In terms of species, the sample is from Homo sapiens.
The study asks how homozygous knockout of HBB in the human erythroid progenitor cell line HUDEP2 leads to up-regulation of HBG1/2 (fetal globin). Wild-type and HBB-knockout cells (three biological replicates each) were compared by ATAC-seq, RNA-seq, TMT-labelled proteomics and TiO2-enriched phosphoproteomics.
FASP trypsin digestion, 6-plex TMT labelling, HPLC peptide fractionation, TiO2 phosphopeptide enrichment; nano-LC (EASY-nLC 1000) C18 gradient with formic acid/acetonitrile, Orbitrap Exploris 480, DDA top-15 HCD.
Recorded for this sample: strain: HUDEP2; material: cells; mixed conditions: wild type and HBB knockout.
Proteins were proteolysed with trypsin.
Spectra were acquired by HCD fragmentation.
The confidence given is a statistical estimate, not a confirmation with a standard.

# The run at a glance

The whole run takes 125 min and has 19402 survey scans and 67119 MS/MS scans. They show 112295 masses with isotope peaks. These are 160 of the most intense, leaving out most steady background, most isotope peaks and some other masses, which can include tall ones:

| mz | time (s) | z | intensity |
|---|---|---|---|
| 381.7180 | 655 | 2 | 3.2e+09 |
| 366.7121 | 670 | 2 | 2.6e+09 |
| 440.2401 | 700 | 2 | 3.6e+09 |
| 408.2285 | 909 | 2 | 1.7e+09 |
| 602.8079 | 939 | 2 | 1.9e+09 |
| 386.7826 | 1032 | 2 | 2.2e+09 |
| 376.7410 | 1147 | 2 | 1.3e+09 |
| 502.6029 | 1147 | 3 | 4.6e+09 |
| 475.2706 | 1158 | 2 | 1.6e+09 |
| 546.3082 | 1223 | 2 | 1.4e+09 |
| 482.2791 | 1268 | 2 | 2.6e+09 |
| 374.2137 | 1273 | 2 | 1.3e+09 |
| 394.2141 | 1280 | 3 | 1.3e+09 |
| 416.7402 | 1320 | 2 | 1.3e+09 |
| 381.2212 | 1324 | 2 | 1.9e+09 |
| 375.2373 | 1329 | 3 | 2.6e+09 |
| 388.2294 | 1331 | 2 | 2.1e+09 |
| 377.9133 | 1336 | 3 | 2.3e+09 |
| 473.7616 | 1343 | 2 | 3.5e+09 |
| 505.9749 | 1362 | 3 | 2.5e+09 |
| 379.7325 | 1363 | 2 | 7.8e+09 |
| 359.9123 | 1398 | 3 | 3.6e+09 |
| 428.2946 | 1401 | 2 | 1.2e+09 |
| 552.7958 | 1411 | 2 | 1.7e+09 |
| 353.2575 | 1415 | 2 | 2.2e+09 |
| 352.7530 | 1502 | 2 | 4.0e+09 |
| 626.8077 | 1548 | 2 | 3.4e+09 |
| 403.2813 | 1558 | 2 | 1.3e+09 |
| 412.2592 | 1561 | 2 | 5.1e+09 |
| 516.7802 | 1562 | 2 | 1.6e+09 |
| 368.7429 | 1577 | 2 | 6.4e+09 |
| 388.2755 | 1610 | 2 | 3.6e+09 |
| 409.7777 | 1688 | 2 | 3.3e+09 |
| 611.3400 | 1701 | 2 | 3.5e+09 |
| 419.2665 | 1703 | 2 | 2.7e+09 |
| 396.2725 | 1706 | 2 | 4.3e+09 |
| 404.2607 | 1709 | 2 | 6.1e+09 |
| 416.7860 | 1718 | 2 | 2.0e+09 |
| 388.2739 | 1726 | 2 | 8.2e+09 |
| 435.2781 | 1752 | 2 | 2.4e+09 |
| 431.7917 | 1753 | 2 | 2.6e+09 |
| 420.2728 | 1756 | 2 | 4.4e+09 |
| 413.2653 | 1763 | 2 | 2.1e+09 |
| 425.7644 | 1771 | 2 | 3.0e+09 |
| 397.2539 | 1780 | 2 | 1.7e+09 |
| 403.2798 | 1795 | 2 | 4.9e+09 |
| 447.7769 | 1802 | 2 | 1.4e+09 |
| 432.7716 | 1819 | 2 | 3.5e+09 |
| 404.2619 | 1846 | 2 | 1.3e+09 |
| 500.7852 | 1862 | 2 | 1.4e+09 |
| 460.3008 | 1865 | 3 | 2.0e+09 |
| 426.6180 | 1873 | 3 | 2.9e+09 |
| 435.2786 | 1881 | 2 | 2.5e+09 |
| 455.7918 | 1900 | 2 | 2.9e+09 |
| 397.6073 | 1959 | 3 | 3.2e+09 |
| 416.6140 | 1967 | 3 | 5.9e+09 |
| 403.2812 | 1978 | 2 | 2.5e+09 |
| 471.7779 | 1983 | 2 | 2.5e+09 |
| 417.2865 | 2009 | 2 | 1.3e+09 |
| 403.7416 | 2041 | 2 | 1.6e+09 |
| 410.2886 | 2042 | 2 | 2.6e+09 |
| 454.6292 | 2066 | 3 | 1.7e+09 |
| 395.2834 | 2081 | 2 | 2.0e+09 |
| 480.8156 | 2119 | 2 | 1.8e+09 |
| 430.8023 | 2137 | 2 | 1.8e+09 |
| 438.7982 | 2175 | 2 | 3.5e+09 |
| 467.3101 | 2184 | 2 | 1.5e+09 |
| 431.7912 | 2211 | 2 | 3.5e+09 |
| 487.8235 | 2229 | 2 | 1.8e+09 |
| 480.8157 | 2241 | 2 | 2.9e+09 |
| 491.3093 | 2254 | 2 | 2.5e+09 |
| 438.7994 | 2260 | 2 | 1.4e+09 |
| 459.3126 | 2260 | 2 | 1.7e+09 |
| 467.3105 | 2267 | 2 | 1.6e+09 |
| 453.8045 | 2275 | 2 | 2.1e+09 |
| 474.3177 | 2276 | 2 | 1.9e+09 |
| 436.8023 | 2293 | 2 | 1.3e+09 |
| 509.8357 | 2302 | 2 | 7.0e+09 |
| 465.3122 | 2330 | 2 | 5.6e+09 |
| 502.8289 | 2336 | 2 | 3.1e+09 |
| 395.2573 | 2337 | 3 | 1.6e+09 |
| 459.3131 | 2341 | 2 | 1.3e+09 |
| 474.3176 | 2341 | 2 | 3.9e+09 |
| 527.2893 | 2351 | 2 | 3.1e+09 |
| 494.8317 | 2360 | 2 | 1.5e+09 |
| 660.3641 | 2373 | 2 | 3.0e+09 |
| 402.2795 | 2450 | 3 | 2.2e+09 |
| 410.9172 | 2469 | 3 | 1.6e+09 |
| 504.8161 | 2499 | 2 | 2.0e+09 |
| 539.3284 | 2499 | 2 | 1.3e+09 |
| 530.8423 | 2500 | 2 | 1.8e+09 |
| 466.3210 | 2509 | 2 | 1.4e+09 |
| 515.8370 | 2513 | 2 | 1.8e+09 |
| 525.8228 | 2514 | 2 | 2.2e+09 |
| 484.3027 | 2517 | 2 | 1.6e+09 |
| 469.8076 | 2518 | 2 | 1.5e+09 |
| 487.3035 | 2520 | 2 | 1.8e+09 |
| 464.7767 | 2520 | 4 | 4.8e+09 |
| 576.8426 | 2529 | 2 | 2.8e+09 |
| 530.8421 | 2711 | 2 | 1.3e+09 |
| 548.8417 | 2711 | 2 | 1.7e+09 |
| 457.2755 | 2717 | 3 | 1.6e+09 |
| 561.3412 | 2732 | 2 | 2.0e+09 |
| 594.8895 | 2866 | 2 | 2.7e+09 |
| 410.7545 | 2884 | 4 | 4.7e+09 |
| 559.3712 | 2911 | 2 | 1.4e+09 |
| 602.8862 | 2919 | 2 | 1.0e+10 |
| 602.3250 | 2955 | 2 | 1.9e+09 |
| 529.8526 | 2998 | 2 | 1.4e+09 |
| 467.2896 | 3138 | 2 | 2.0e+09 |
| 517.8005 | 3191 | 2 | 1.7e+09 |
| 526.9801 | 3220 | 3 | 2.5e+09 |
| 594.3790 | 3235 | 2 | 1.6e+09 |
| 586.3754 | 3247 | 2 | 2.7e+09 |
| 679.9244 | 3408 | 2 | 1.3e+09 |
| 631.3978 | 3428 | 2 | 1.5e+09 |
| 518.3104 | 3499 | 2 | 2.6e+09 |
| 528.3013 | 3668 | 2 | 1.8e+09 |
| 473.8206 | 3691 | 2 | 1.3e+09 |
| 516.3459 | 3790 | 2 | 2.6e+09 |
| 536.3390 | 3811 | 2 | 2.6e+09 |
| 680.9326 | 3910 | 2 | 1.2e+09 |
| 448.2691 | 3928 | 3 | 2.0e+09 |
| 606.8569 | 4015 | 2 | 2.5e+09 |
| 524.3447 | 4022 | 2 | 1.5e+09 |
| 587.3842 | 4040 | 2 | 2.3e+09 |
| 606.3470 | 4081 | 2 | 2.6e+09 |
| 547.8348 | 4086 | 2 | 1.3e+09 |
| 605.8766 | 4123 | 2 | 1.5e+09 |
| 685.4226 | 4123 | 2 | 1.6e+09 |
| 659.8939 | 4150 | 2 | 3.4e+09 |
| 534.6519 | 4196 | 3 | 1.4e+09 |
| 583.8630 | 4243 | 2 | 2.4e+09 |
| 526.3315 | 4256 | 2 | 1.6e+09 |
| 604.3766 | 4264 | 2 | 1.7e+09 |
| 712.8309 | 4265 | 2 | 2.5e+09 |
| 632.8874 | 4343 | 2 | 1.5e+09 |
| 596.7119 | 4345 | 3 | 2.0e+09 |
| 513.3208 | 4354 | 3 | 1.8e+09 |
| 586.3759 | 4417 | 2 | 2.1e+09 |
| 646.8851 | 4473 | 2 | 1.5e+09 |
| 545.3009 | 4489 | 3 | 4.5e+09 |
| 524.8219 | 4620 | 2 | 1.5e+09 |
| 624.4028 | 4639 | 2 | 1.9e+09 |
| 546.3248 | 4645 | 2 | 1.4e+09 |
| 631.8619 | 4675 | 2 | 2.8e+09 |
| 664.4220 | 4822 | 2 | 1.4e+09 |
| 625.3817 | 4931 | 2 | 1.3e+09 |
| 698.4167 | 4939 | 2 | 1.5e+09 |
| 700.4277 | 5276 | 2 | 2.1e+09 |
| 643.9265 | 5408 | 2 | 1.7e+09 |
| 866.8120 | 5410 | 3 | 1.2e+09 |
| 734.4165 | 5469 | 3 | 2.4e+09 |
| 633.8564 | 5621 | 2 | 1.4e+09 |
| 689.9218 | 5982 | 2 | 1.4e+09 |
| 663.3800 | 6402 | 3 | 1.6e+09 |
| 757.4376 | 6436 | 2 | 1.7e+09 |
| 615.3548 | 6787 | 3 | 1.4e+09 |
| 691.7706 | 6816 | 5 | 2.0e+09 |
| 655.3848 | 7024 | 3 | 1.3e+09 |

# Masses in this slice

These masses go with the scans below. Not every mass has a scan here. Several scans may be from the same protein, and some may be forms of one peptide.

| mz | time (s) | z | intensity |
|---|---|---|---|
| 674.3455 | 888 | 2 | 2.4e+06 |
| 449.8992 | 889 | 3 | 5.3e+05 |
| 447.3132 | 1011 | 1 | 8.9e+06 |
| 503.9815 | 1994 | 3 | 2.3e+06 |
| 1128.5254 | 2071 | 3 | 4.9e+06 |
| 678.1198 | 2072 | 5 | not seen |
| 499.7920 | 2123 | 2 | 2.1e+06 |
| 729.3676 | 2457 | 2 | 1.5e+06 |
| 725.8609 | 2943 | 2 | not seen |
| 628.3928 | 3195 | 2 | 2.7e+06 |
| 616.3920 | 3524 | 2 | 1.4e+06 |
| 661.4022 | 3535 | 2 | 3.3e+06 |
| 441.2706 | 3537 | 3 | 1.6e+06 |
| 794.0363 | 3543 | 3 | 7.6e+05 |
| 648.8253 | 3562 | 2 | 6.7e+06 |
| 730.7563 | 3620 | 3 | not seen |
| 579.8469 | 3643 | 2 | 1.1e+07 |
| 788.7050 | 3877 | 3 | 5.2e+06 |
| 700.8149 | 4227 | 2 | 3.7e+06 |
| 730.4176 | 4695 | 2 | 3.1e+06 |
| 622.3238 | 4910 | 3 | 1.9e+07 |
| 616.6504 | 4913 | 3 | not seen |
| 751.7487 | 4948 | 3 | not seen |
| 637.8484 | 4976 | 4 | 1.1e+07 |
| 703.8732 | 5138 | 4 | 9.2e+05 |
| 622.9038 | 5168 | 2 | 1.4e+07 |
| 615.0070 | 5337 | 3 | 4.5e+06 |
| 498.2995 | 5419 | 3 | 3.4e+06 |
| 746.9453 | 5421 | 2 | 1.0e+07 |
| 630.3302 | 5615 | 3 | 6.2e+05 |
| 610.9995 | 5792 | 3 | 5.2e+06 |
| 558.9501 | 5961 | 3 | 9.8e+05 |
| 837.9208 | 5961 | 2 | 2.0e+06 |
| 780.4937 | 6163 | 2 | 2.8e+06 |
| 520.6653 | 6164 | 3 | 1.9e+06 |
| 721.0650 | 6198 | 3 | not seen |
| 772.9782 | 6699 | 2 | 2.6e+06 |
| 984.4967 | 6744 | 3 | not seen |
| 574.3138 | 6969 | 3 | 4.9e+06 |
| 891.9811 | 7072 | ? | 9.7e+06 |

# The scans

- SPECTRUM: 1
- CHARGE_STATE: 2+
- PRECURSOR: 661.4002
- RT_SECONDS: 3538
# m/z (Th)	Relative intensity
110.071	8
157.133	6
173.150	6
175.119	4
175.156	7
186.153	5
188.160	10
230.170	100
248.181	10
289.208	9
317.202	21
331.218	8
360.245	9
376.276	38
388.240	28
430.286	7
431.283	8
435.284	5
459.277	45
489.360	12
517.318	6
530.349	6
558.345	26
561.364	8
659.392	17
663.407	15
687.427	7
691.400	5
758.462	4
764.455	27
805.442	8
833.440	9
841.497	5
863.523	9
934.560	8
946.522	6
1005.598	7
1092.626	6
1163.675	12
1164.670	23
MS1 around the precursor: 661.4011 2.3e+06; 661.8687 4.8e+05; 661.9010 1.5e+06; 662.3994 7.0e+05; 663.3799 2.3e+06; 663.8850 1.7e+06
Ranking: {"[+229.1629]-SAAVTC[+71.0371]LK[+229.1629]": "strong, 90%"}
Annotated peaks: whole tag = 230.170, a1 = 289.208, b1 = 317.202, a2 = 360.245, y1 = 376.276, b2 = 388.240, a3 = 431.283, b3 = 459.277, y2 = 489.360, a4 = 530.349, b4 = 558.345, b5 = 659.392, y3 = 663.407, y4 = 764.455, a6 = 805.442, b6 = 833.440, y5 = 863.523, y6 = 934.560, b7 = 946.522, y7 = 1005.598

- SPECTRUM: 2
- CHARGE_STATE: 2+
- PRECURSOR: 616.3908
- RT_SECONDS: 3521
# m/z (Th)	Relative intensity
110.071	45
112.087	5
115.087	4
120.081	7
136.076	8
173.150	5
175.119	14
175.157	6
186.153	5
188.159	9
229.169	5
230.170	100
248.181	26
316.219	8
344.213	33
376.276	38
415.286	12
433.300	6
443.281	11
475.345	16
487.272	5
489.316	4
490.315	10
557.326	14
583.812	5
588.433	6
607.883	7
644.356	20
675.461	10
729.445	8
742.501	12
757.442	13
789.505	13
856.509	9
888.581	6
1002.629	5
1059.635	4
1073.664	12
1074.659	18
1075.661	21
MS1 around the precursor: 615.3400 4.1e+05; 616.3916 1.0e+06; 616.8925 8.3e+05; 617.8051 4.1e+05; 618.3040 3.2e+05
Ranking: {"(tmt)-NVNSIVK(tmt)": "very strong, 99%"}
Annotated peaks: whole tag = 230.170, a1 = 316.219, b1 = 344.213, y1 = 376.276, a2 = 415.286, b2 = 443.281, y2 = 475.345, b3 = 557.326, y3 = 588.433, precursor-NH3 2+ = 607.883, b4 = 644.356, y4 = 675.461, a5 = 729.445, b5 = 757.442, y5 = 789.505, b6 = 856.509, y6 = 888.581

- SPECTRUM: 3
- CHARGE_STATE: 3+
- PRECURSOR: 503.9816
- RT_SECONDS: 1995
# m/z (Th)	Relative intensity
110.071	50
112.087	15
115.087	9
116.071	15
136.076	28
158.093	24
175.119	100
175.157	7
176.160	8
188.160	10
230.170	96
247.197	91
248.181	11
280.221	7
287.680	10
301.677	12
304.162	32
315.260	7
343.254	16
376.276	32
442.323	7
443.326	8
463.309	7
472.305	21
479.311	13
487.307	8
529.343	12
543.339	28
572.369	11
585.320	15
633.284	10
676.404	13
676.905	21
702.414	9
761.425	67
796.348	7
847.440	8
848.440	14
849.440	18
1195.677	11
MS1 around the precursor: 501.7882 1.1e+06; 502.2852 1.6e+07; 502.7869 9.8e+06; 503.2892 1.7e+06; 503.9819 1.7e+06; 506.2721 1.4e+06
Ranking: {"(tmt)-K(tmt)LQEQIHR": "strong, 90%"}
Annotated peaks: immonium H = 110.071, immonium R-NH3 = 112.087, y1-NH3 = 158.093, y1 = 175.119, whole tag = 230.170, b4 2+ = 479.311, b5 2+ = 543.339

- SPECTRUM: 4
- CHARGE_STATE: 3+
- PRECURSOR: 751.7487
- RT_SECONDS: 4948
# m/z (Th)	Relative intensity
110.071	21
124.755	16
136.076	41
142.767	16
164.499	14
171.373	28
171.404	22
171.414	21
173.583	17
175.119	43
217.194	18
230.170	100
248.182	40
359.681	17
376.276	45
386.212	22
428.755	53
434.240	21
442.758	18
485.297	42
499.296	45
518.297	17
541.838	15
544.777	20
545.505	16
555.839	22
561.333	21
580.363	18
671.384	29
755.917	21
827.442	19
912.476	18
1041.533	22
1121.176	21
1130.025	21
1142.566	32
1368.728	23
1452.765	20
Ranking: {"[+229.1629]-C[+71.0371]RPNLLITESTYATTIR at M+1": "strong, 90%"}
Annotated peaks: immonium Y = 136.076, y1 = 175.119, whole tag = 230.170, b4 2+ = 386.212, b5-NH3 2+ = 434.240, b5 2+ = 442.758, b6 2+ = 499.296, b7 2+ = 555.839, y5 = 561.333, b11-H2O 2+ = 755.917, y8 = 912.476, y9 = 1041.533, y10 = 1142.566, y12 = 1368.728

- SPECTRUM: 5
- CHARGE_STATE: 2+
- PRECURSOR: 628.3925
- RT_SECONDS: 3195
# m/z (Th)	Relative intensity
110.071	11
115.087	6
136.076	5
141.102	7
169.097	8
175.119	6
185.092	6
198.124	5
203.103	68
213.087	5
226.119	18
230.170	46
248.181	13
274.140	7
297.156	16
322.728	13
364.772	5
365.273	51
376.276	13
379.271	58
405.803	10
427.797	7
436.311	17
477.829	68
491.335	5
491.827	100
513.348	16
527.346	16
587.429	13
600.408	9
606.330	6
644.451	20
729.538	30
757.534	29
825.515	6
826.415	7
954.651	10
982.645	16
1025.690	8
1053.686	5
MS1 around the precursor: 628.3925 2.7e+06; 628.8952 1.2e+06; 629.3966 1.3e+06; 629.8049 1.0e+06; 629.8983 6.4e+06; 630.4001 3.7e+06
Ranking: {"(tmt)-K(tmt)GLPQAPS": "very strong, 99%"}
Annotated peaks: internal AP-CO = 141.102, internal AP = 169.097, y2-H2O = 185.092, internal PQ-CO = 198.124, y2 = 203.103, internal PQ = 226.119, whole tag = 230.170, y3 = 274.140, internal PQA = 297.156, b4 2+ = 427.797, b5 2+ = 491.827, b6 2+ = 527.346, b1 = 587.429, b2 = 644.451, a3 = 729.538, b3 = 757.534, a5 = 954.651, b5 = 982.645, a6 = 1025.690, b6 = 1053.686

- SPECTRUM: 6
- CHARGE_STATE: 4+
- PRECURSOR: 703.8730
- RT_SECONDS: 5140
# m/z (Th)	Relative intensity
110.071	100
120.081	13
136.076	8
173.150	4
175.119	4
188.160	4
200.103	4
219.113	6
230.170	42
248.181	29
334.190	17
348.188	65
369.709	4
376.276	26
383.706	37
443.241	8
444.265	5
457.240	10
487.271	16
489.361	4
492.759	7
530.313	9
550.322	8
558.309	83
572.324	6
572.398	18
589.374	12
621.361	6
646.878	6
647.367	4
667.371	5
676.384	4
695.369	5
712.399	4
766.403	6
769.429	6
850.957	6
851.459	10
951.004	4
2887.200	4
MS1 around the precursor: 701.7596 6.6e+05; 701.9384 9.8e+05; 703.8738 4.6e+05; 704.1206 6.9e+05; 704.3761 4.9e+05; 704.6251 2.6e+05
Ranking: unknown

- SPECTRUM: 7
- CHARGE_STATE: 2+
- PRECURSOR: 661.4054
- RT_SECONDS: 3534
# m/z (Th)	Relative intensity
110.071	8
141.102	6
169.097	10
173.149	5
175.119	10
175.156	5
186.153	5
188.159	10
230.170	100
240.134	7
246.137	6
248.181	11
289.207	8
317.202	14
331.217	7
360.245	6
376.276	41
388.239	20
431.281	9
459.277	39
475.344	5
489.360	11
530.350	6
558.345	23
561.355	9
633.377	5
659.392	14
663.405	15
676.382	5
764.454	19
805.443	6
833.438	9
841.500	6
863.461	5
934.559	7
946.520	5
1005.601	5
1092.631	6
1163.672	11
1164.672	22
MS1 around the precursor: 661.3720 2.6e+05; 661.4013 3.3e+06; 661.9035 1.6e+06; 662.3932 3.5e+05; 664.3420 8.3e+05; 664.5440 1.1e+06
Same precursor as scan 1 and at about the same time. Recurring here: scan 1's b6, b7, y1, y2, y3, y4, y6 and y7.
Ranking: {"[+229.1629]-SAAVTC[+71.0371]LK[+229.1629]": "strong, 90%"}
Annotated peaks: whole tag = 230.170, a1 = 289.207, b1 = 317.202, a2 = 360.245, y1 = 376.276, b2 = 388.239, a3 = 431.281, b3 = 459.277, y2 = 489.360, a4 = 530.350, b4 = 558.345, b5 = 659.392, y3 = 663.405, y4 = 764.454, a6 = 805.443, b6 = 833.438, y6 = 934.559, b7 = 946.520, y7 = 1005.601

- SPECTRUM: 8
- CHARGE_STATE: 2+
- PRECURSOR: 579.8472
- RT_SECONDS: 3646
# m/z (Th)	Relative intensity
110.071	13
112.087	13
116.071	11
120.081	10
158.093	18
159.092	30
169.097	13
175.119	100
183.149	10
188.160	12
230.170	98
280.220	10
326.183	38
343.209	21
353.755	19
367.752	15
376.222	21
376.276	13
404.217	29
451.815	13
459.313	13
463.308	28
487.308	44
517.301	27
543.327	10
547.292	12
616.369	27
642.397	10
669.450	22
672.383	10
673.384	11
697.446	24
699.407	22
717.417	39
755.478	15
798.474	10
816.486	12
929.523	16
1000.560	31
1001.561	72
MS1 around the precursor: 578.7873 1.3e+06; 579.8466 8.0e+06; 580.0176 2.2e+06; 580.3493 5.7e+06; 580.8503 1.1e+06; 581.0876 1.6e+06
Ranking: {"[+229.1629]-C[+71.0371]LVTVPAR": "strong, 90%"}
Annotated peaks: immonium R-NH3 = 112.087, y1-NH3 = 158.093, internal PA = 169.097, y1 = 175.119, whole tag = 230.170, y3-NH3 = 326.183, y3 = 343.209, a1 = 376.222, b1 = 404.217, b2 = 517.301, y5 = 543.327, b3 = 616.369, y6 = 642.397, b4-H2O = 699.407, b4 = 717.417, y7 = 755.478, b5-H2O = 798.474, b5 = 816.486

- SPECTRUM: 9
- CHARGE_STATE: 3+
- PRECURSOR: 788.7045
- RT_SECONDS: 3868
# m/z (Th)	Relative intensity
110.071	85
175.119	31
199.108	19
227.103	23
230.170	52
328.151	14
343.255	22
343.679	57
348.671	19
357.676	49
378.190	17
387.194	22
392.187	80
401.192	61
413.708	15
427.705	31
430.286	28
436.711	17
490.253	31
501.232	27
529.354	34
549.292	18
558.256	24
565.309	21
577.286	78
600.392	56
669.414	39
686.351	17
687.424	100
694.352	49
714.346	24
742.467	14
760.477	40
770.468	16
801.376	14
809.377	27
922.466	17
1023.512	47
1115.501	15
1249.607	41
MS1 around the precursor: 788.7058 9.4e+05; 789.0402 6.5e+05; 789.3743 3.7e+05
Ranking: {"(tmt)-EMSHSAENPETLDEIYNR": "very strong, 99%"}
Annotated peaks: immonium H = 110.071, y1 = 175.119, internal PE-CO = 199.108, internal PE = 227.103, whole tag = 230.170, internal PET = 328.151, b4-H2O 2+ = 348.671, b4 2+ = 357.676, b5-H2O 2+ = 392.187, b5 2+ = 401.192, b6-H2O 2+ = 427.705, b6 2+ = 436.711, b2 = 490.253, b7 2+ = 501.232, a3 = 549.292, b8 2+ = 558.256, y4 = 565.309, b3 = 577.286, a4 = 686.351, y5 = 694.352, b4 = 714.346, b5 = 801.376, y6 = 809.377, y7 = 922.466, y8 = 1023.512, b8 = 1115.501, y10 = 1249.607

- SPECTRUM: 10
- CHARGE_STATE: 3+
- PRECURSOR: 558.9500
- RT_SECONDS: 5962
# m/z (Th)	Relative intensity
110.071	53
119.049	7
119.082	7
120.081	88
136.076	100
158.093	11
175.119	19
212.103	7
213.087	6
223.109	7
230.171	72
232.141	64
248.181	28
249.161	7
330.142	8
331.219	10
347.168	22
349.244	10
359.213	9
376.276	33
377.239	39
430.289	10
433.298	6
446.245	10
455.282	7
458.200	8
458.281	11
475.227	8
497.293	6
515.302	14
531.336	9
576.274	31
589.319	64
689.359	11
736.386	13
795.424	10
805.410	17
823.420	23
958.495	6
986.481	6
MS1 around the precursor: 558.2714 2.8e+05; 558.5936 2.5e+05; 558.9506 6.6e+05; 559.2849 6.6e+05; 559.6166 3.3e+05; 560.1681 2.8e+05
Ranking: {"(tmt)-FPDFSYITQN(deam)GR": "very strong, 99%"}
Annotated peaks: immonium F = 120.081, immonium Y = 136.076, y1-NH3 = 158.093, y1 = 175.119, internal PD = 213.087, whole tag = 230.171, y2 = 232.141, y3-NH3 = 330.142, y3 = 347.168, a1 = 349.244, b1 = 377.239, y4-NH3 = 458.200, y4 = 475.227, y5 = 576.274, b3 = 589.319, y6 = 689.359, b4 = 736.386, a5 = 795.424, b5-H2O = 805.410, b5 = 823.420, b6 = 986.481

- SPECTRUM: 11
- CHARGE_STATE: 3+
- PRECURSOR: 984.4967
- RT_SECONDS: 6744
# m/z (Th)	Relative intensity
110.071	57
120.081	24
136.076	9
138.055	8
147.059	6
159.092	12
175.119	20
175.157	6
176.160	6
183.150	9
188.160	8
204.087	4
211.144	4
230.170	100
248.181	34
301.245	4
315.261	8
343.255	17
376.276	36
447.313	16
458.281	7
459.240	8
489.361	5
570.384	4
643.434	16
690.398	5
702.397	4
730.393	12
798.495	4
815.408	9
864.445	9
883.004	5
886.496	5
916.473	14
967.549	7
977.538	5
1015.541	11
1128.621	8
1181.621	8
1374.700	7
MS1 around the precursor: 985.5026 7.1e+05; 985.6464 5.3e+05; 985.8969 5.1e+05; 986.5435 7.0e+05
Ranking: {"[+229.1629]-LDNGTWVLMDQHMGFLC[+71.0371]NEAK[+229.1629]": "strong, 90%"}
Annotated peaks: immonium H = 110.071, immonium F = 120.081, immonium W = 159.092, whole tag = 230.170, a1 = 315.261, b1 = 343.255, y1 = 376.276, y2 = 447.313, b2 = 458.281, y4 = 690.398, a5 = 702.397, b5 = 730.393, y5 = 864.445, b6 = 916.473, y6 = 977.538, b7 = 1015.541, b8 = 1128.621, y8 = 1181.621, b10 = 1374.700

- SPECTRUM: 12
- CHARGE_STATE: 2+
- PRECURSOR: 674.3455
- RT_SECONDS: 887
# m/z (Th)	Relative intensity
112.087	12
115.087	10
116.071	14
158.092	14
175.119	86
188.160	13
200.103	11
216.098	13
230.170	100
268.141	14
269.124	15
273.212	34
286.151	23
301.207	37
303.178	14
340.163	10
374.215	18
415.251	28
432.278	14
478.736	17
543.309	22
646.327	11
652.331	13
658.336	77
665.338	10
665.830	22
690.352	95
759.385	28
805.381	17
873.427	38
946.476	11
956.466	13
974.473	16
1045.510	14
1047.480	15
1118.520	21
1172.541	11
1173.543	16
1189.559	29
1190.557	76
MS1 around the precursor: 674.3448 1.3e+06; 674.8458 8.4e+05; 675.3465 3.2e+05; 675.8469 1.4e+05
Ranking: {"(tmt)-ANQDTNTAQR": "very strong, 99%"}
Annotated peaks: immonium R-NH3 = 112.087, y1-NH3 = 158.092, y1 = 175.119, internal AQ = 200.103, internal TN = 216.098, whole tag = 230.170, a1 = 273.212, y2-NH3 = 286.151, b1 = 301.207, y2 = 303.178, y3 = 374.215, b2 = 415.251, b3 = 543.309, b4 = 658.336, precursor-H2O 2+ = 665.338, precursor-NH3 2+ = 665.830, y6 = 690.352, b5 = 759.385, y7 = 805.381, b6 = 873.427, a7 = 946.476, b7-H2O = 956.466, b7 = 974.473, b8 = 1045.510, y9 = 1047.480

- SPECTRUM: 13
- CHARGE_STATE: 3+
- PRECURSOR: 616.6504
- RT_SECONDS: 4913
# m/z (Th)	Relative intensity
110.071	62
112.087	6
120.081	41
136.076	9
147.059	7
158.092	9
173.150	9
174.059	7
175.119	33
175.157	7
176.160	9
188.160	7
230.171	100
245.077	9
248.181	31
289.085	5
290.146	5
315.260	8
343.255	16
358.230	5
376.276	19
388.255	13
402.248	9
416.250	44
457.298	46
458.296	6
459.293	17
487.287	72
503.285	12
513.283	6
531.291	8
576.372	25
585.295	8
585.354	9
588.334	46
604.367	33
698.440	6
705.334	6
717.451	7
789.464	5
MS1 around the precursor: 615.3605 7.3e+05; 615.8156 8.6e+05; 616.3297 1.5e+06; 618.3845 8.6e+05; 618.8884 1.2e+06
Ranking: {"[+229.1629]-INFLSN[-17.0265]NQC[+71.0371]ENIR": "very weak, 15%", "[+229.1629]-INFLSNN[-17.0265]QC[+71.0371]ENIR": "very weak, 15%", "[+229.1629]-INFLSNNQ[-17.0265]C[+71.0371]ENIR": "very weak, 10%"}
The fragments leave the site open.
Annotated peaks, assuming the first: immonium R-NH3 = 112.087, immonium F = 120.081, y1-NH3 = 158.092, y1 = 175.119, whole tag = 230.171, a1 = 315.260, b1 = 343.255, y3 = 402.248, b2 = 457.298, y4-H2O = 513.283, y4 = 531.291, a3 = 576.372, b3 = 604.367, y5 = 705.334, b4 = 717.451

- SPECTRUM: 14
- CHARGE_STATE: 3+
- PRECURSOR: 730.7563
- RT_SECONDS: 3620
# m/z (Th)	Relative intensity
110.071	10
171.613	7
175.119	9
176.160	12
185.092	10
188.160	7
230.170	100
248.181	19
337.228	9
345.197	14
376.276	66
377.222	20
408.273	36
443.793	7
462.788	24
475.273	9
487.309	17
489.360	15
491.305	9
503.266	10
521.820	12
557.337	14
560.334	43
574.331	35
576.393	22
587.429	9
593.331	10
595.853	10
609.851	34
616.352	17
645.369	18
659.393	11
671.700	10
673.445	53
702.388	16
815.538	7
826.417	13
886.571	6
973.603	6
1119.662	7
Ranking: {"[+229.1629]-K[+229.1629]LDASC[+71.0371]AANNPSLK[+229.1629]": "strong, 90%"}
Annotated peaks: internal PS = 185.092, whole tag = 230.170, y4 2+ = 337.228, y1 = 376.276, b3 2+ = 408.273, b4 2+ = 443.793, b5 2+ = 487.309, y2 = 489.360, b6 2+ = 574.331, y3 = 576.393, b1 = 587.429, b7 2+ = 609.851, b8 2+ = 645.369, y4 = 673.445, b9 2+ = 702.388, b3 = 815.538, b4 = 886.571, b5 = 973.603

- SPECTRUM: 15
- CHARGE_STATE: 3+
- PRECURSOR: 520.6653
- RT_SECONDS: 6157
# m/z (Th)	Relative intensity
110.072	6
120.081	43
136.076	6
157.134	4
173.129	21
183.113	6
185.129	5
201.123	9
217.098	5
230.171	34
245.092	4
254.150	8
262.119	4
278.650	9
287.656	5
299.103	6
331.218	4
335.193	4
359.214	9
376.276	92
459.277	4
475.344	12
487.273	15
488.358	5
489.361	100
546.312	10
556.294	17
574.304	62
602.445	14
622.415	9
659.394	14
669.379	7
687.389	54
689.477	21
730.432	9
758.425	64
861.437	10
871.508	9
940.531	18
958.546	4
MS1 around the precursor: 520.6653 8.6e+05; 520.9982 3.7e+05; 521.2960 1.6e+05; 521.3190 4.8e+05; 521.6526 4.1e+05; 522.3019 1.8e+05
Ranking: {"(tmt)-EQSLALSILK(tmt)": "very strong, 99%"}
Annotated peaks: internal LA-CO = 157.134, internal SL-CO = 173.129, internal SL-H2O = 183.113, internal LA = 185.129, internal SL = 201.123, whole tag = 230.171, a1 = 331.218, b1 = 359.214, y1 = 376.276, a2 = 459.277, b2 = 487.273, y2 = 489.361, a3 = 546.312, b3-H2O = 556.294, b3 = 574.304, y3 = 602.445, a4 = 659.394, b4-H2O = 669.379, b4 = 687.389, y4 = 689.477, a5 = 730.432, b5 = 758.425, b6 = 871.508, b7-H2O = 940.531, b7 = 958.546

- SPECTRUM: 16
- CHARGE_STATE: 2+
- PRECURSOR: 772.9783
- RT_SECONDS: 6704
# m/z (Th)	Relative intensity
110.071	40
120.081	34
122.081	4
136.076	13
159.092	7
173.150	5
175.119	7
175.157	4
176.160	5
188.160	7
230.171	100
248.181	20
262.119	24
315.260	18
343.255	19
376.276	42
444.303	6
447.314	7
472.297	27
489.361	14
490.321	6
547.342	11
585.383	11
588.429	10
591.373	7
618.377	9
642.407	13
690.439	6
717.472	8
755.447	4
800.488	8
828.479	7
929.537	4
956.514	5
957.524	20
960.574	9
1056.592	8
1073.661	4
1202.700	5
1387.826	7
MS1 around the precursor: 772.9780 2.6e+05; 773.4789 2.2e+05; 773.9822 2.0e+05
Ranking: {"(tmt)-IELGWEVIK(tmt)": "very strong, 99%"}
Annotated peaks: immonium W = 159.092, whole tag = 230.171, a1 = 315.260, b1 = 343.255, y1 = 376.276, a2 = 444.303, b2 = 472.297, y2 = 489.361, b3 = 585.383, y3 = 588.429, b4 = 642.407, y4 = 717.472, a5 = 800.488, b5 = 828.479, a6 = 929.537, b6 = 957.524, y6 = 960.574, b7 = 1056.592, y7 = 1073.661, y8 = 1202.700

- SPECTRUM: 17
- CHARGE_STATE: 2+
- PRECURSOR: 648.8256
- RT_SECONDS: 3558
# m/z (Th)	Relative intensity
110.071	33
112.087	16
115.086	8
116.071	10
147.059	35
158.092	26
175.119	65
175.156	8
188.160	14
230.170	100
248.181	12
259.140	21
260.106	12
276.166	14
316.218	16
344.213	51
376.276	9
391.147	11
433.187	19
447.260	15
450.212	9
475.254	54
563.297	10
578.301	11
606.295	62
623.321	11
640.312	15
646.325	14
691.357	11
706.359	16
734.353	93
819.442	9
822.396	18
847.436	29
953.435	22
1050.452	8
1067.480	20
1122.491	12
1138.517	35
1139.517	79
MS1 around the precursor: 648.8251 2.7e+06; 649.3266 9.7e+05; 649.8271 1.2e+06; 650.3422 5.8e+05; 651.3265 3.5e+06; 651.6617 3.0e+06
Ranking: {"[+229.1629]-NMMQLC[+71.0371]TR": "strong, 90%"}
Annotated peaks: immonium R-NH3 = 112.087, y1-NH3 = 158.092, y1 = 175.119, whole tag = 230.170, y2-NH3 = 259.140, internal MQ = 260.106, y2 = 276.166, a1 = 316.218, b1 = 344.213, internal MMQ = 391.147, y3-NH3 = 433.187, a2 = 447.260, y3 = 450.212, b2 = 475.254, y4 = 563.297, a3 = 578.301, b3 = 606.295, precursor-NH3 2+ = 640.312, y5 = 691.357, a4 = 706.359, b4 = 734.353, a5 = 819.442, y6 = 822.396, b5 = 847.436, y7 = 953.435

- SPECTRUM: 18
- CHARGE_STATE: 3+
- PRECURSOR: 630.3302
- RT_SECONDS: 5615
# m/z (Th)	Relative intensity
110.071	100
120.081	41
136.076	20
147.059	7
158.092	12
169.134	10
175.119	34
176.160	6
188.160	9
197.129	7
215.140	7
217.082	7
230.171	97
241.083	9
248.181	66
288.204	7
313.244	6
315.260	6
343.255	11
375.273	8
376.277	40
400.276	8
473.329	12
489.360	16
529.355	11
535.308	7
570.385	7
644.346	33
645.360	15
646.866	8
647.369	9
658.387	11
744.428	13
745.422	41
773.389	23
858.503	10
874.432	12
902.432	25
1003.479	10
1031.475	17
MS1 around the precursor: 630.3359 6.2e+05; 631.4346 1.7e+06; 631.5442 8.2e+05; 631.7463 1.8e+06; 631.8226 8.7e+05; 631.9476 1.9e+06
Ranking: {"(tmt)-LGEDEEELSELQLR": "very strong, 99%"}
Annotated peaks: y1-NH3 = 158.092, y1 = 175.119, whole tag = 230.171, y2 = 288.204, a1 = 315.260, b1 = 343.255, b2 = 400.276, b4 = 644.346, y5 = 658.387, y6 = 745.422, b5 = 773.389, y7 = 858.503, a6 = 874.432, b6 = 902.432, a7 = 1003.479, b7 = 1031.475

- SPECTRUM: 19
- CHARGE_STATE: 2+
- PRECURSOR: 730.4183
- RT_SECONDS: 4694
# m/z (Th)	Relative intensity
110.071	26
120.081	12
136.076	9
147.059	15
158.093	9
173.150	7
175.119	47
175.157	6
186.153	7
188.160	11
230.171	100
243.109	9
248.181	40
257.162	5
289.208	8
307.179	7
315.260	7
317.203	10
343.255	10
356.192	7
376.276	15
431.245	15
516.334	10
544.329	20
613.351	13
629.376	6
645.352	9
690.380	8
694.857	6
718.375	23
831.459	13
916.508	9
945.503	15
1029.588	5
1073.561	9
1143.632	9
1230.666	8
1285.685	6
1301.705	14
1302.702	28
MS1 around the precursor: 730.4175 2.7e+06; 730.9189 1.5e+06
Ranking: {"[+229.1629]-SNLC[+71.0371]INQLVR": "strong, 90%"}
Annotated peaks: y1-NH3 = 158.093, y1 = 175.119, whole tag = 230.171, y2-NH3 = 257.162, a1 = 289.208, b1 = 317.203, internal INQ = 356.192, b2 = 431.245, a3 = 516.334, b3 = 544.329, y5 = 629.376, a4 = 690.380, b4 = 718.375, b5 = 831.459, y7 = 916.508, b6 = 945.503, y8 = 1029.588, b7 = 1073.561, y9 = 1143.632

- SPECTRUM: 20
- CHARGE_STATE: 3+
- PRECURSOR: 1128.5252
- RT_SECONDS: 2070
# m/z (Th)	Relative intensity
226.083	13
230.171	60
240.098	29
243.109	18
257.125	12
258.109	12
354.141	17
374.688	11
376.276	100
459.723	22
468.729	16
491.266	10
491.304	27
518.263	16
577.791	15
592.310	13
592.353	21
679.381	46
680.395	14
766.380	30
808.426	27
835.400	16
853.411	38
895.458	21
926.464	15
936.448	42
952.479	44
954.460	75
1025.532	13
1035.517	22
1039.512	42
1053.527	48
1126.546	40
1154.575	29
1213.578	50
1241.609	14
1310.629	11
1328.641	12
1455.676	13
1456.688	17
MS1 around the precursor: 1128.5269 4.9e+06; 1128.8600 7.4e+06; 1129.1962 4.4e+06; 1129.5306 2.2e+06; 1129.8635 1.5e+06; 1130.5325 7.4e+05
Ranking: {"(tmt)-SSSTSSSTVTSSAGSEQQNQSSSGSESTDK(tmt)": "very strong, 99%"}
Annotated peaks: whole tag = 230.171, internal EQ-H2O = 240.098, internal QN = 243.109, internal QQ = 257.125, internal EQ = 258.109, y1 = 376.276, b3 = 491.266, y2 = 491.304, b4 = 592.310, y3 = 592.353, y4 = 679.381, b6 = 766.380, y5 = 808.426, b7-H2O = 835.400, b7 = 853.411, y6 = 895.458, a8 = 926.464, b8-H2O = 936.448, y7 = 952.479, b8 = 954.460, a9 = 1025.532, b9-H2O = 1035.517, y8 = 1039.512, b9 = 1053.527, y9 = 1126.546, b10 = 1154.575, y10 = 1213.578, b11 = 1241.609, b12-H2O = 1310.629, b12 = 1328.641, y12 = 1455.676, b14 = 1456.688

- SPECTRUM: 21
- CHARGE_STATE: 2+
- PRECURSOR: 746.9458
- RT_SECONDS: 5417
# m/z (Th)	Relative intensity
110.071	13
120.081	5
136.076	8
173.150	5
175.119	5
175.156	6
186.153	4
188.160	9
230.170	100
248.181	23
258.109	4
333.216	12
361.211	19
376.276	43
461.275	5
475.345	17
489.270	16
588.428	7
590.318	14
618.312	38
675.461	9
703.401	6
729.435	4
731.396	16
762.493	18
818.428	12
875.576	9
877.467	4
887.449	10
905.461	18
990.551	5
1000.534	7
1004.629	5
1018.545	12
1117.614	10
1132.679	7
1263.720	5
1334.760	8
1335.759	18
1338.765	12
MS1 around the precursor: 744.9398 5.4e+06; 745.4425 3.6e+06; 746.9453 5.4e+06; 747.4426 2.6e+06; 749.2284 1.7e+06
Ranking: {"(tmt)-MQEISSLVK(tmt)": "very strong, 99%"}
Annotated peaks: whole tag = 230.170, internal QE = 258.109, a1 = 333.216, b1 = 361.211, y1 = 376.276, a2 = 461.275, y2 = 475.345, b2 = 489.270, y3 = 588.428, a3 = 590.318, b3 = 618.312, y4 = 675.461, a4 = 703.401, b4 = 731.396, y5 = 762.493, b5 = 818.428, y6 = 875.576, a6 = 877.467, b6-H2O = 887.449, b6 = 905.461, a7 = 990.551, b7-H2O = 1000.534, y7 = 1004.629, b7 = 1018.545, b8 = 1117.614, y8 = 1132.679

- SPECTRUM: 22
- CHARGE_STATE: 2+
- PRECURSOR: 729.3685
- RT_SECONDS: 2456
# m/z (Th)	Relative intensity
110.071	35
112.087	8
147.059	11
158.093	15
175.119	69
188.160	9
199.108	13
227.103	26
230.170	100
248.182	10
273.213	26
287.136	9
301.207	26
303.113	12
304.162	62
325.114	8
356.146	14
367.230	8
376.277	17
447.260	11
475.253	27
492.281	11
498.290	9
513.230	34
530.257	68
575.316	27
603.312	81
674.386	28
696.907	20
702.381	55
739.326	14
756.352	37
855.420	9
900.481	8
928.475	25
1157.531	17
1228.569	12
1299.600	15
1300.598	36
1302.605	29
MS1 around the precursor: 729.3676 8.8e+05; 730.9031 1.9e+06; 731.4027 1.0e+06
Ranking: {"[+229.1629]-AC[+71.0371]QVPEPEER": "strong, 90%"}
Annotated peaks: immonium R-NH3 = 112.087, y1-NH3 = 158.093, y1 = 175.119, internal PE-CO = 199.108, internal PE = 227.103, whole tag = 230.170, a1 = 273.213, y2-NH3 = 287.136, b1 = 301.207, internal C[+71.0371]Q = 303.113, y2 = 304.162, internal EPE = 356.146, a2 = 447.260, b2 = 475.253, y4-NH3 = 513.230, y4 = 530.257, a3 = 575.316, b3 = 603.312, a4 = 674.386, b4 = 702.381, y6-NH3 = 739.326, y6 = 756.352, y7 = 855.420, a6 = 900.481, b6 = 928.475, y9 = 1157.531

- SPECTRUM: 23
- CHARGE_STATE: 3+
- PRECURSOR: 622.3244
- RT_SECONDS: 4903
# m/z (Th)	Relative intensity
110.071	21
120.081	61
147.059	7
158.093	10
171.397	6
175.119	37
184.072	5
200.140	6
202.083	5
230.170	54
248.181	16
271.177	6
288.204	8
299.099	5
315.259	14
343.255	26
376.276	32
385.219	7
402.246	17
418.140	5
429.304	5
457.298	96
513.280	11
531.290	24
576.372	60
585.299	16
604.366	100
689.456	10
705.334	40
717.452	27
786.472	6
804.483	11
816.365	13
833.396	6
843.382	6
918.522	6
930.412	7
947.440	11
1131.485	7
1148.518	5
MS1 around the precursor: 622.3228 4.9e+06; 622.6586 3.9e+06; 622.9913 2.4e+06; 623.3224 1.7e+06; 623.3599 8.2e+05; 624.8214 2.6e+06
Ranking: {"[+229.1629]-INFLSNNQC[+71.0371]ENIR": "strong, 90%"}
Annotated peaks: immonium F = 120.081, y1-NH3 = 158.093, y1 = 175.119, internal SN-H2O = 184.072, internal SN = 202.083, whole tag = 230.170, y2-NH3 = 271.177, y2 = 288.204, a1 = 315.259, b1 = 343.255, y3-NH3 = 385.219, y3 = 402.246, internal C[+71.0371]EN = 418.140, a2 = 429.304, b2 = 457.298, y4-H2O = 513.280, y4 = 531.290, a3 = 576.372, b3 = 604.366, a4 = 689.456, y5 = 705.334, b4 = 717.452, b5-H2O = 786.472, b5 = 804.483, y6-NH3 = 816.365, y6 = 833.396, b6 = 918.522, y7-NH3 = 930.412, y7 = 947.440, y9-NH3 = 1131.485, y9 = 1148.518

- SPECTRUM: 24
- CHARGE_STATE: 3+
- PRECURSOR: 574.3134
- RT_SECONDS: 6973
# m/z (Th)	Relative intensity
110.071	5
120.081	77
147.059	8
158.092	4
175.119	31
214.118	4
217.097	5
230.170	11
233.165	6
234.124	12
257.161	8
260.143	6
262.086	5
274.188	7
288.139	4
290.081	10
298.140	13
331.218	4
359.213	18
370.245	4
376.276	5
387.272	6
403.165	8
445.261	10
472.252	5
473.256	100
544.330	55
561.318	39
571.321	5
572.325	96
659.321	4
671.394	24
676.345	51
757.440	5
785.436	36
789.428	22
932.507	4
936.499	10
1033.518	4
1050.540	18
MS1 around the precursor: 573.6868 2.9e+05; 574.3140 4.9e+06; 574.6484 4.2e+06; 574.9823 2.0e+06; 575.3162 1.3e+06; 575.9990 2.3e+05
Ranking: {"[+229.1629]-ENVVNFIDC[+71.0371]LVR": "strong, 90%"}
Annotated peaks: immonium F = 120.081, y1-NH3 = 158.092, y1 = 175.119, internal NV = 214.118, whole tag = 230.170, y2-NH3 = 257.161, internal C[+71.0371]L-CO = 260.143, internal DC[+71.0371]-CO = 262.086, y2 = 274.188, internal C[+71.0371]L = 288.139, internal DC[+71.0371] = 290.081, a1 = 331.218, b1 = 359.213, y3-NH3 = 370.245, y3 = 387.272, internal IDC[+71.0371] = 403.165, a2 = 445.261, b2 = 473.256, a3 = 544.330, y4 = 561.318, b3 = 572.325, y5-NH3 = 659.321, b4 = 671.394, y5 = 676.345, a5 = 757.440, b5 = 785.436, y6 = 789.428, b6 = 932.507, y7 = 936.499, y8-NH3 = 1033.518, y8 = 1050.540

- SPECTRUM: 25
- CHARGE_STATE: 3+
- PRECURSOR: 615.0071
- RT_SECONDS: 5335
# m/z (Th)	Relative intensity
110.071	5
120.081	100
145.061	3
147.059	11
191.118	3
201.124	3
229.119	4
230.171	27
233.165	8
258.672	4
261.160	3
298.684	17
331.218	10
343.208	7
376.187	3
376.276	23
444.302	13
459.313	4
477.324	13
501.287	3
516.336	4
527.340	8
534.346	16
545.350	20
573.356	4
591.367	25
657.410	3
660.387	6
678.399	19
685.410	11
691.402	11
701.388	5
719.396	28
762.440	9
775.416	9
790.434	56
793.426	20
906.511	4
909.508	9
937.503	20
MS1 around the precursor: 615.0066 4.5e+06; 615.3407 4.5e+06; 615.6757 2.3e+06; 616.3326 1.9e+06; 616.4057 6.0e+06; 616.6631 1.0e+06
Ranking: {"[+229.1629]-TLTC[+71.0371]AFLDSGGTK[+229.1629]": "strong, 90%"}
Annotated peaks: immonium F = 120.081, internal SG = 145.061, internal LD-CO = 201.124, internal LD = 229.119, whole tag = 230.171, internal FL-CO = 233.165, y3-H2O 2+ = 258.672, internal FL = 261.160, b1 = 331.218, internal FLD = 376.187, y1 = 376.276, b2 = 444.302, y2-H2O = 459.313, y2 = 477.324, y3-H2O = 516.336, b3-H2O = 527.340, y3 = 534.346, b3 = 545.350, y4-H2O = 573.356, y4 = 591.367, y5-H2O = 660.387, y5 = 678.399, a4 = 691.402, b4-H2O = 701.388, b4 = 719.396, a5 = 762.440, y6-H2O = 775.416, b5 = 790.434, y6 = 793.426, y7 = 906.511, a6 = 909.508, b6 = 937.503

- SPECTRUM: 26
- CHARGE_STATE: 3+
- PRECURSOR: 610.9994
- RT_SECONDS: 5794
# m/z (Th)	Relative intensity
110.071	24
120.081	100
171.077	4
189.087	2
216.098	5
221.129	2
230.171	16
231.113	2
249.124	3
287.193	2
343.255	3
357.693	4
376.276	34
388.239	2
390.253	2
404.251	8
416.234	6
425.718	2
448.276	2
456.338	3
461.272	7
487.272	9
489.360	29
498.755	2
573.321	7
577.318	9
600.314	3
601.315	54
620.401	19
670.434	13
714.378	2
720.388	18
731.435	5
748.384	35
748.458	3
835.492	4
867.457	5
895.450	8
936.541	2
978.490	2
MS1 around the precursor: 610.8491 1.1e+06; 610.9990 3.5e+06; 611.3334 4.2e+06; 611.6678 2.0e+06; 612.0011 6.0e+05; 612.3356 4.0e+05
Ranking: {"(tmt)-GEANFFTSQMIK(tmt)": "very strong, 99%"}
Annotated peaks: immonium F = 120.081, internal TS-H2O = 171.077, internal TS = 189.087, internal SQ = 216.098, internal FT-CO = 221.129, whole tag = 230.171, internal FT-H2O = 231.113, internal FT = 249.124, b1 = 287.193, y1 = 376.276, a2 = 388.239, b2 = 416.234, b3 = 487.272, y2 = 489.360, a4 = 573.321, b4 = 601.315, y3 = 620.401, a5 = 720.388, y4-NH3 = 731.435, b5 = 748.384, y4 = 748.458, y5 = 835.492, a6 = 867.457, b6 = 895.450, y6 = 936.541, b7-H2O = 978.490

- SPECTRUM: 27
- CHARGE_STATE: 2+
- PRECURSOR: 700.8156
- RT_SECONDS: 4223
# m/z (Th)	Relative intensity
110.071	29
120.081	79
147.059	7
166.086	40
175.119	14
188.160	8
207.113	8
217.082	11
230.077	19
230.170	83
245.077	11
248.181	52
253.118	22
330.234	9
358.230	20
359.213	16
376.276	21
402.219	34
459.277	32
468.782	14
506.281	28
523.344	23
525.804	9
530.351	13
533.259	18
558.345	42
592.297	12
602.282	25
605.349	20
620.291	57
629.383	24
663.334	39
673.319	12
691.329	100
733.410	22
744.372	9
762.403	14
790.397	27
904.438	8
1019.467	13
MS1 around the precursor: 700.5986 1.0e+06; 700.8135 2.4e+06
Ranking: {"(tmt)-GDMSAVNDESF": "very strong, 99%"}
Annotated peaks: immonium F = 120.081, y1 = 166.086, internal ES = 217.082, internal ND = 230.077, whole tag = 230.170, internal DE = 245.077, y2 = 253.118, b2 = 402.219, b3 = 533.259, a4 = 592.297, b4-H2O = 602.282, b4 = 620.291, a5 = 663.334, b5-H2O = 673.319, b5 = 691.329, a6 = 762.403, b6 = 790.397, b7 = 904.438, b8 = 1019.467

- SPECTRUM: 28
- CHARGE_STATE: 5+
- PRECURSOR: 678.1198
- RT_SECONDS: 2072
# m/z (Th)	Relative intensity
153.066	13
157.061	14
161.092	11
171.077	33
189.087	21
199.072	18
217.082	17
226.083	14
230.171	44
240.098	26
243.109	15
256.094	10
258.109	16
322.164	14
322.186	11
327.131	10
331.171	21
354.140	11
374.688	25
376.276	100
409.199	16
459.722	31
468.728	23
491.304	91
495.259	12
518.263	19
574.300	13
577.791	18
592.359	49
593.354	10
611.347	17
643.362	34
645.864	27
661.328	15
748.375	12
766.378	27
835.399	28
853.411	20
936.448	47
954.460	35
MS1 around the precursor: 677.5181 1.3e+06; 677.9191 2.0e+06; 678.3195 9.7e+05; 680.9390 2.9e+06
Ranking: {"(tmt)-SSSTSSSTVTSSAGSEQQNQSSSGSESTDK(tmt) at M+3": "weak, 55%"}
Annotated peaks: internal ST-CO = 161.092, internal ST-H2O = 171.077, internal ST = 189.087, internal SE-H2O = 199.072, internal SE = 217.082, whole tag = 230.171, internal EQ-H2O = 240.098, internal QN = 243.109, internal EQ = 258.109, y1 = 376.276, y2 = 491.304, b4-H2O = 574.300, b6-H2O = 748.375, b6 = 766.378, b7-H2O = 835.399, b7 = 853.411, b8-H2O = 936.448, b8 = 954.460

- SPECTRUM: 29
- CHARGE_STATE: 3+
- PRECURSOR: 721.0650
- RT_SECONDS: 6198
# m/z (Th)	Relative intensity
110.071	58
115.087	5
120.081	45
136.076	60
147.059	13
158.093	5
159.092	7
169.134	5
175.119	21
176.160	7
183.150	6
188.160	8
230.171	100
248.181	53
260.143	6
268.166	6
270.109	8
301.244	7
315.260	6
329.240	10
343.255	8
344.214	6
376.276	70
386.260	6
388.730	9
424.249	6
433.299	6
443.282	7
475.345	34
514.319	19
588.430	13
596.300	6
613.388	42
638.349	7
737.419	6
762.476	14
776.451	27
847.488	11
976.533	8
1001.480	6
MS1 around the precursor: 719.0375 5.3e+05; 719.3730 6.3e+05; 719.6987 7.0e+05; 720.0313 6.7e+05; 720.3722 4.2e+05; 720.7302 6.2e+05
Ranking: {"[+229.1629]-NVAVYAESATYC[+71.0371]LVK[+229.1629] at M+1": "strong, 90%"}
Annotated peaks: immonium Y = 136.076, whole tag = 230.171, b1 = 344.214, y1 = 376.276, b2 = 443.282, y2 = 475.345, b3 = 514.319, y3 = 588.430, b4 = 613.388, y4 = 762.476, b5 = 776.451, b6 = 847.488, b7 = 976.533

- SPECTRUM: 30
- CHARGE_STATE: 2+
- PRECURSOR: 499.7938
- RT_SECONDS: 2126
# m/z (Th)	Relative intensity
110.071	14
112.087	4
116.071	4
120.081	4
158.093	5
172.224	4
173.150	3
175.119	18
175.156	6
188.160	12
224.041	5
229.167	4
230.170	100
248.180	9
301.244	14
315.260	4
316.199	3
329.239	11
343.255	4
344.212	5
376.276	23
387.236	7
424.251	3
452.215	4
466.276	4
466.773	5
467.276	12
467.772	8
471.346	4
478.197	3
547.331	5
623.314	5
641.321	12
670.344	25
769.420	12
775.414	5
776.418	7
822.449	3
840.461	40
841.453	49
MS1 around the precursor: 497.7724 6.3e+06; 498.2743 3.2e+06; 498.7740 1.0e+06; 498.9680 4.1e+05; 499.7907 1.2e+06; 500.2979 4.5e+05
Ranking: none found

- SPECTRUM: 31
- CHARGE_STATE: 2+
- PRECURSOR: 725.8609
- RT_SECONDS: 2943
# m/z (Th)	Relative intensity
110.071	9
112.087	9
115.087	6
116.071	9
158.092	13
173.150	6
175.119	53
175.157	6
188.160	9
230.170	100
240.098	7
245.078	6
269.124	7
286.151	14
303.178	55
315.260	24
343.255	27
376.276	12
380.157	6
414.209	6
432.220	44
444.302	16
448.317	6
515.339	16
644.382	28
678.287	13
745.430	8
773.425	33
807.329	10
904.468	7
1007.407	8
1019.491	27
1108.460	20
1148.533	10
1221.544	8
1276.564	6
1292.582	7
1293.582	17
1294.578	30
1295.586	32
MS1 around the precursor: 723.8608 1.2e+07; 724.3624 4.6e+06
Ranking: {"(tmt)-LTAEEMDEQR": "strong, 90%"}
Annotated peaks: immonium R-NH3 = 112.087, y1-NH3 = 158.092, y1 = 175.119, whole tag = 230.170, internal DE = 245.078, y2-NH3 = 286.151, y2 = 303.178, a1 = 315.260, b1 = 343.255, y3-H2O = 414.209, y3 = 432.220, b2 = 444.302, b3 = 515.339, b4 = 644.382, y5 = 678.287, a5 = 745.430, b5 = 773.425, y6 = 807.329, b6 = 904.468, y8 = 1007.407, b7 = 1019.491, y9 = 1108.460, b8 = 1148.533

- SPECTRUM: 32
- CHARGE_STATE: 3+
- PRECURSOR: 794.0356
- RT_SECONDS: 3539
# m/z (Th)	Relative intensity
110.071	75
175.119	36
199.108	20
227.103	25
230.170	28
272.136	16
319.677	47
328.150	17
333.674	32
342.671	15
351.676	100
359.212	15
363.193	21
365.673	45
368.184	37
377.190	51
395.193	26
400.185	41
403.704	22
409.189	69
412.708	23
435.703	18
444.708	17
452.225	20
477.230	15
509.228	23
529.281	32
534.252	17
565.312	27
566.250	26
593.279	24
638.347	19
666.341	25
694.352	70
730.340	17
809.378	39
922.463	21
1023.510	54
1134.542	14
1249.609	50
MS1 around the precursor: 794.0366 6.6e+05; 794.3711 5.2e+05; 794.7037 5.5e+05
Against scan 9, the neutral mass is about 15.99 Da heavier. Shared peaks include that scan's y1, y4, y5, y6, y7, y8 and y10. Moved by the same mass, divided by the ion's charge: that scan's b3 to 593.279, b4 to 730.340, b4 2+ to 365.673, b5 2+ to 409.189, b6 2+ to 444.708.
Ranking: {"(tmt)-EM(ox)SHSAENPETLDEIYNR": "very strong, 99%"}
Annotated peaks: immonium H = 110.071, y1 = 175.119, internal PE-CO = 199.108, internal PE = 227.103, whole tag = 230.170, y2-NH3 = 272.136, internal PET = 328.150, b1 = 359.212, b4 2+ = 365.673, b5-H2O 2+ = 400.185, b5 2+ = 409.189, b6-H2O 2+ = 435.703, b6 2+ = 444.708, y3 = 452.225, b7 2+ = 509.228, b3-CH4SO = 529.281, y4 = 565.312, b8 2+ = 566.250, b3 = 593.279, b4-CH4SO = 666.341, y5 = 694.352, b4 = 730.340, y6 = 809.378, y7 = 922.463, y8 = 1023.510, y9-H2O = 1134.542, y10 = 1249.609

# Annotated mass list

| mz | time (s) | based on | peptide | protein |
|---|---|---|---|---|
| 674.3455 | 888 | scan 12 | (tmt)-ANQDTNTAQR | IQGAP3 |
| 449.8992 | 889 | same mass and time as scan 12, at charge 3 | (tmt)-ANQDTNTAQR | IQGAP3 |
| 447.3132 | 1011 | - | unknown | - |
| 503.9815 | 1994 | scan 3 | (tmt)-K(tmt)LQEQIHR | ZFC3H1 |
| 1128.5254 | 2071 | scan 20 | (tmt)-SSSTSSSTVTSSAGSEQQNQSSSGSESTDK(tmt) | RYBP |
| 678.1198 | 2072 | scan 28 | (tmt)-SSSTSSSTVTSSAGSEQQNQSSSGSESTDK(tmt) at M+3 (uncertain) | RYBP, if the peptide is right |
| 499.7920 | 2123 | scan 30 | unknown | - |
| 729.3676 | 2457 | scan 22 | [+229.1629]-AC[+71.0371]QVPEPEER | IQGAP3 |
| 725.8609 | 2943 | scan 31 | (tmt)-LTAEEMDEQR | IQGAP3 |
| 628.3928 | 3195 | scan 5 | (tmt)-K(tmt)GLPQAPS | INTS11 |
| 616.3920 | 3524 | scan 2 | (tmt)-NVNSIVK(tmt) | IQGAP3 |
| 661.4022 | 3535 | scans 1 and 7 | [+229.1629]-SAAVTC[+71.0371]LK[+229.1629] | ATM |
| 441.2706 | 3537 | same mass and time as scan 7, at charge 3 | [+229.1629]-SAAVTC[+71.0371]LK[+229.1629] | ATM |
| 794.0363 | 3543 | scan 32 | (tmt)-EM(ox)SHSAENPETLDEIYNR | ATM |
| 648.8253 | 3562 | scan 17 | [+229.1629]-NMMQLC[+71.0371]TR | ATM |
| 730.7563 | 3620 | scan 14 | [+229.1629]-K[+229.1629]LDASC[+71.0371]AANNPSLK[+229.1629] | ATM |
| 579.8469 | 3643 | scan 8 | [+229.1629]-C[+71.0371]LVTVPAR | ZFC3H1 |
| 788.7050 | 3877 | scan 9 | (tmt)-EMSHSAENPETLDEIYNR | ATM |
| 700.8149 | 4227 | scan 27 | (tmt)-GDMSAVNDESF | RYBP |
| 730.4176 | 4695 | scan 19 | [+229.1629]-SNLC[+71.0371]INQLVR | IVD |
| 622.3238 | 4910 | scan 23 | [+229.1629]-INFLSNNQC[+71.0371]ENIR | ORC3 |
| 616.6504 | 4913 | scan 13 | [+229.1629]-INFLSN[-17.0265]NQC[+71.0371]ENIR (only a guess) | ORC3, if the peptide is right |
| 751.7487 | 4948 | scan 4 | [+229.1629]-C[+71.0371]RPNLLITESTYATTIR at M+1 | INTS11 |
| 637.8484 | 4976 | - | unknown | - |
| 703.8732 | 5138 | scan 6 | unknown | - |
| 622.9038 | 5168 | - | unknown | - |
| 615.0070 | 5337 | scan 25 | [+229.1629]-TLTC[+71.0371]AFLDSGGTK[+229.1629] | ATM |
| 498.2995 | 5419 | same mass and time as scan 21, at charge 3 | (tmt)-MQEISSLVK(tmt) | ATM |
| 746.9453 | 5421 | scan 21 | (tmt)-MQEISSLVK(tmt) | ATM |
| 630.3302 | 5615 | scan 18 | (tmt)-LGEDEEELSELQLR | ZFC3H1 |
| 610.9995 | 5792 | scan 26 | (tmt)-GEANFFTSQMIK(tmt) | INTS11 |
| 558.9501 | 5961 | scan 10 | (tmt)-FPDFSYITQN(deam)GR | INTS11 |
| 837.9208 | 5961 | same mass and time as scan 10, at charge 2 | (tmt)-FPDFSYITQN(deam)GR | INTS11 |
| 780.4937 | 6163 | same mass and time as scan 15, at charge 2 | (tmt)-EQSLALSILK(tmt) | ATM |
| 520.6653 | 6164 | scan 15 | (tmt)-EQSLALSILK(tmt) | ATM |
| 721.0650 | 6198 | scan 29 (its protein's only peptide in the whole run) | [+229.1629]-NVAVYAESATYC[+71.0371]LVK[+229.1629] at M+1 | GPAM (rests on one peptide) |
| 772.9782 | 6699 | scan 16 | (tmt)-IELGWEVIK(tmt) | ATM |
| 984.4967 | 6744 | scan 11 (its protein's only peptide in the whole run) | [+229.1629]-LDNGTWVLMDQHMGFLC[+71.0371]NEAK[+229.1629] | APOBEC3B (rests on one peptide) |
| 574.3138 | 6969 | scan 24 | [+229.1629]-ENVVNFIDC[+71.0371]LVR | ORC3 |
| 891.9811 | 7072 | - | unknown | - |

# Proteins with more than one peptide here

- Scans 1, 7, 9, 14, 15, 16, 17, 21, 25 and 32: 8 peptides of Serine-protein kinase ATM (ATM, Q13315). These scans cover residues 94-102, 389-397, 778-785, 1133-1150, 1731-1738, 1808-1820, 2304-2313 and 2318-2331 of its 3056 residues.
- Scans 2, 12, 22 and 31: 4 peptides of Ras GTPase-activating-like protein IQGAP3 (IQGAP3, Q86VI3). These scans cover residues 16-25, 599-608, 820-826 and 1253-1262 of its 1631 residues.
- Scans 3, 8 and 18: 3 peptides of Zinc finger C3H1 domain-containing protein (ZFC3H1, O60293). These scans cover residues 362-375, 891-898 and 1816-1823 of its 1989 residues.
- Scans 4, 5, 10 and 26: 4 peptides of Integrator complex subunit 11 (INTS11, Q5TA45). These scans cover residues 45-56, 116-127, 195-211 and 593-600 of its 600 residues.
- Scans 20 and 27: 2 peptides of RING1 and YY1-binding protein (RYBP, Q8N488). These scans cover residues 179-208 and 218-228 of its 228 residues. Scan 28 may belong here too.
- Scans 23 and 24: 2 peptides of Origin recognition complex subunit 3 (ORC3, Q9UBD5). These scans cover residues 355-367 and 553-564 of its 711 residues. Scan 13 may belong here too.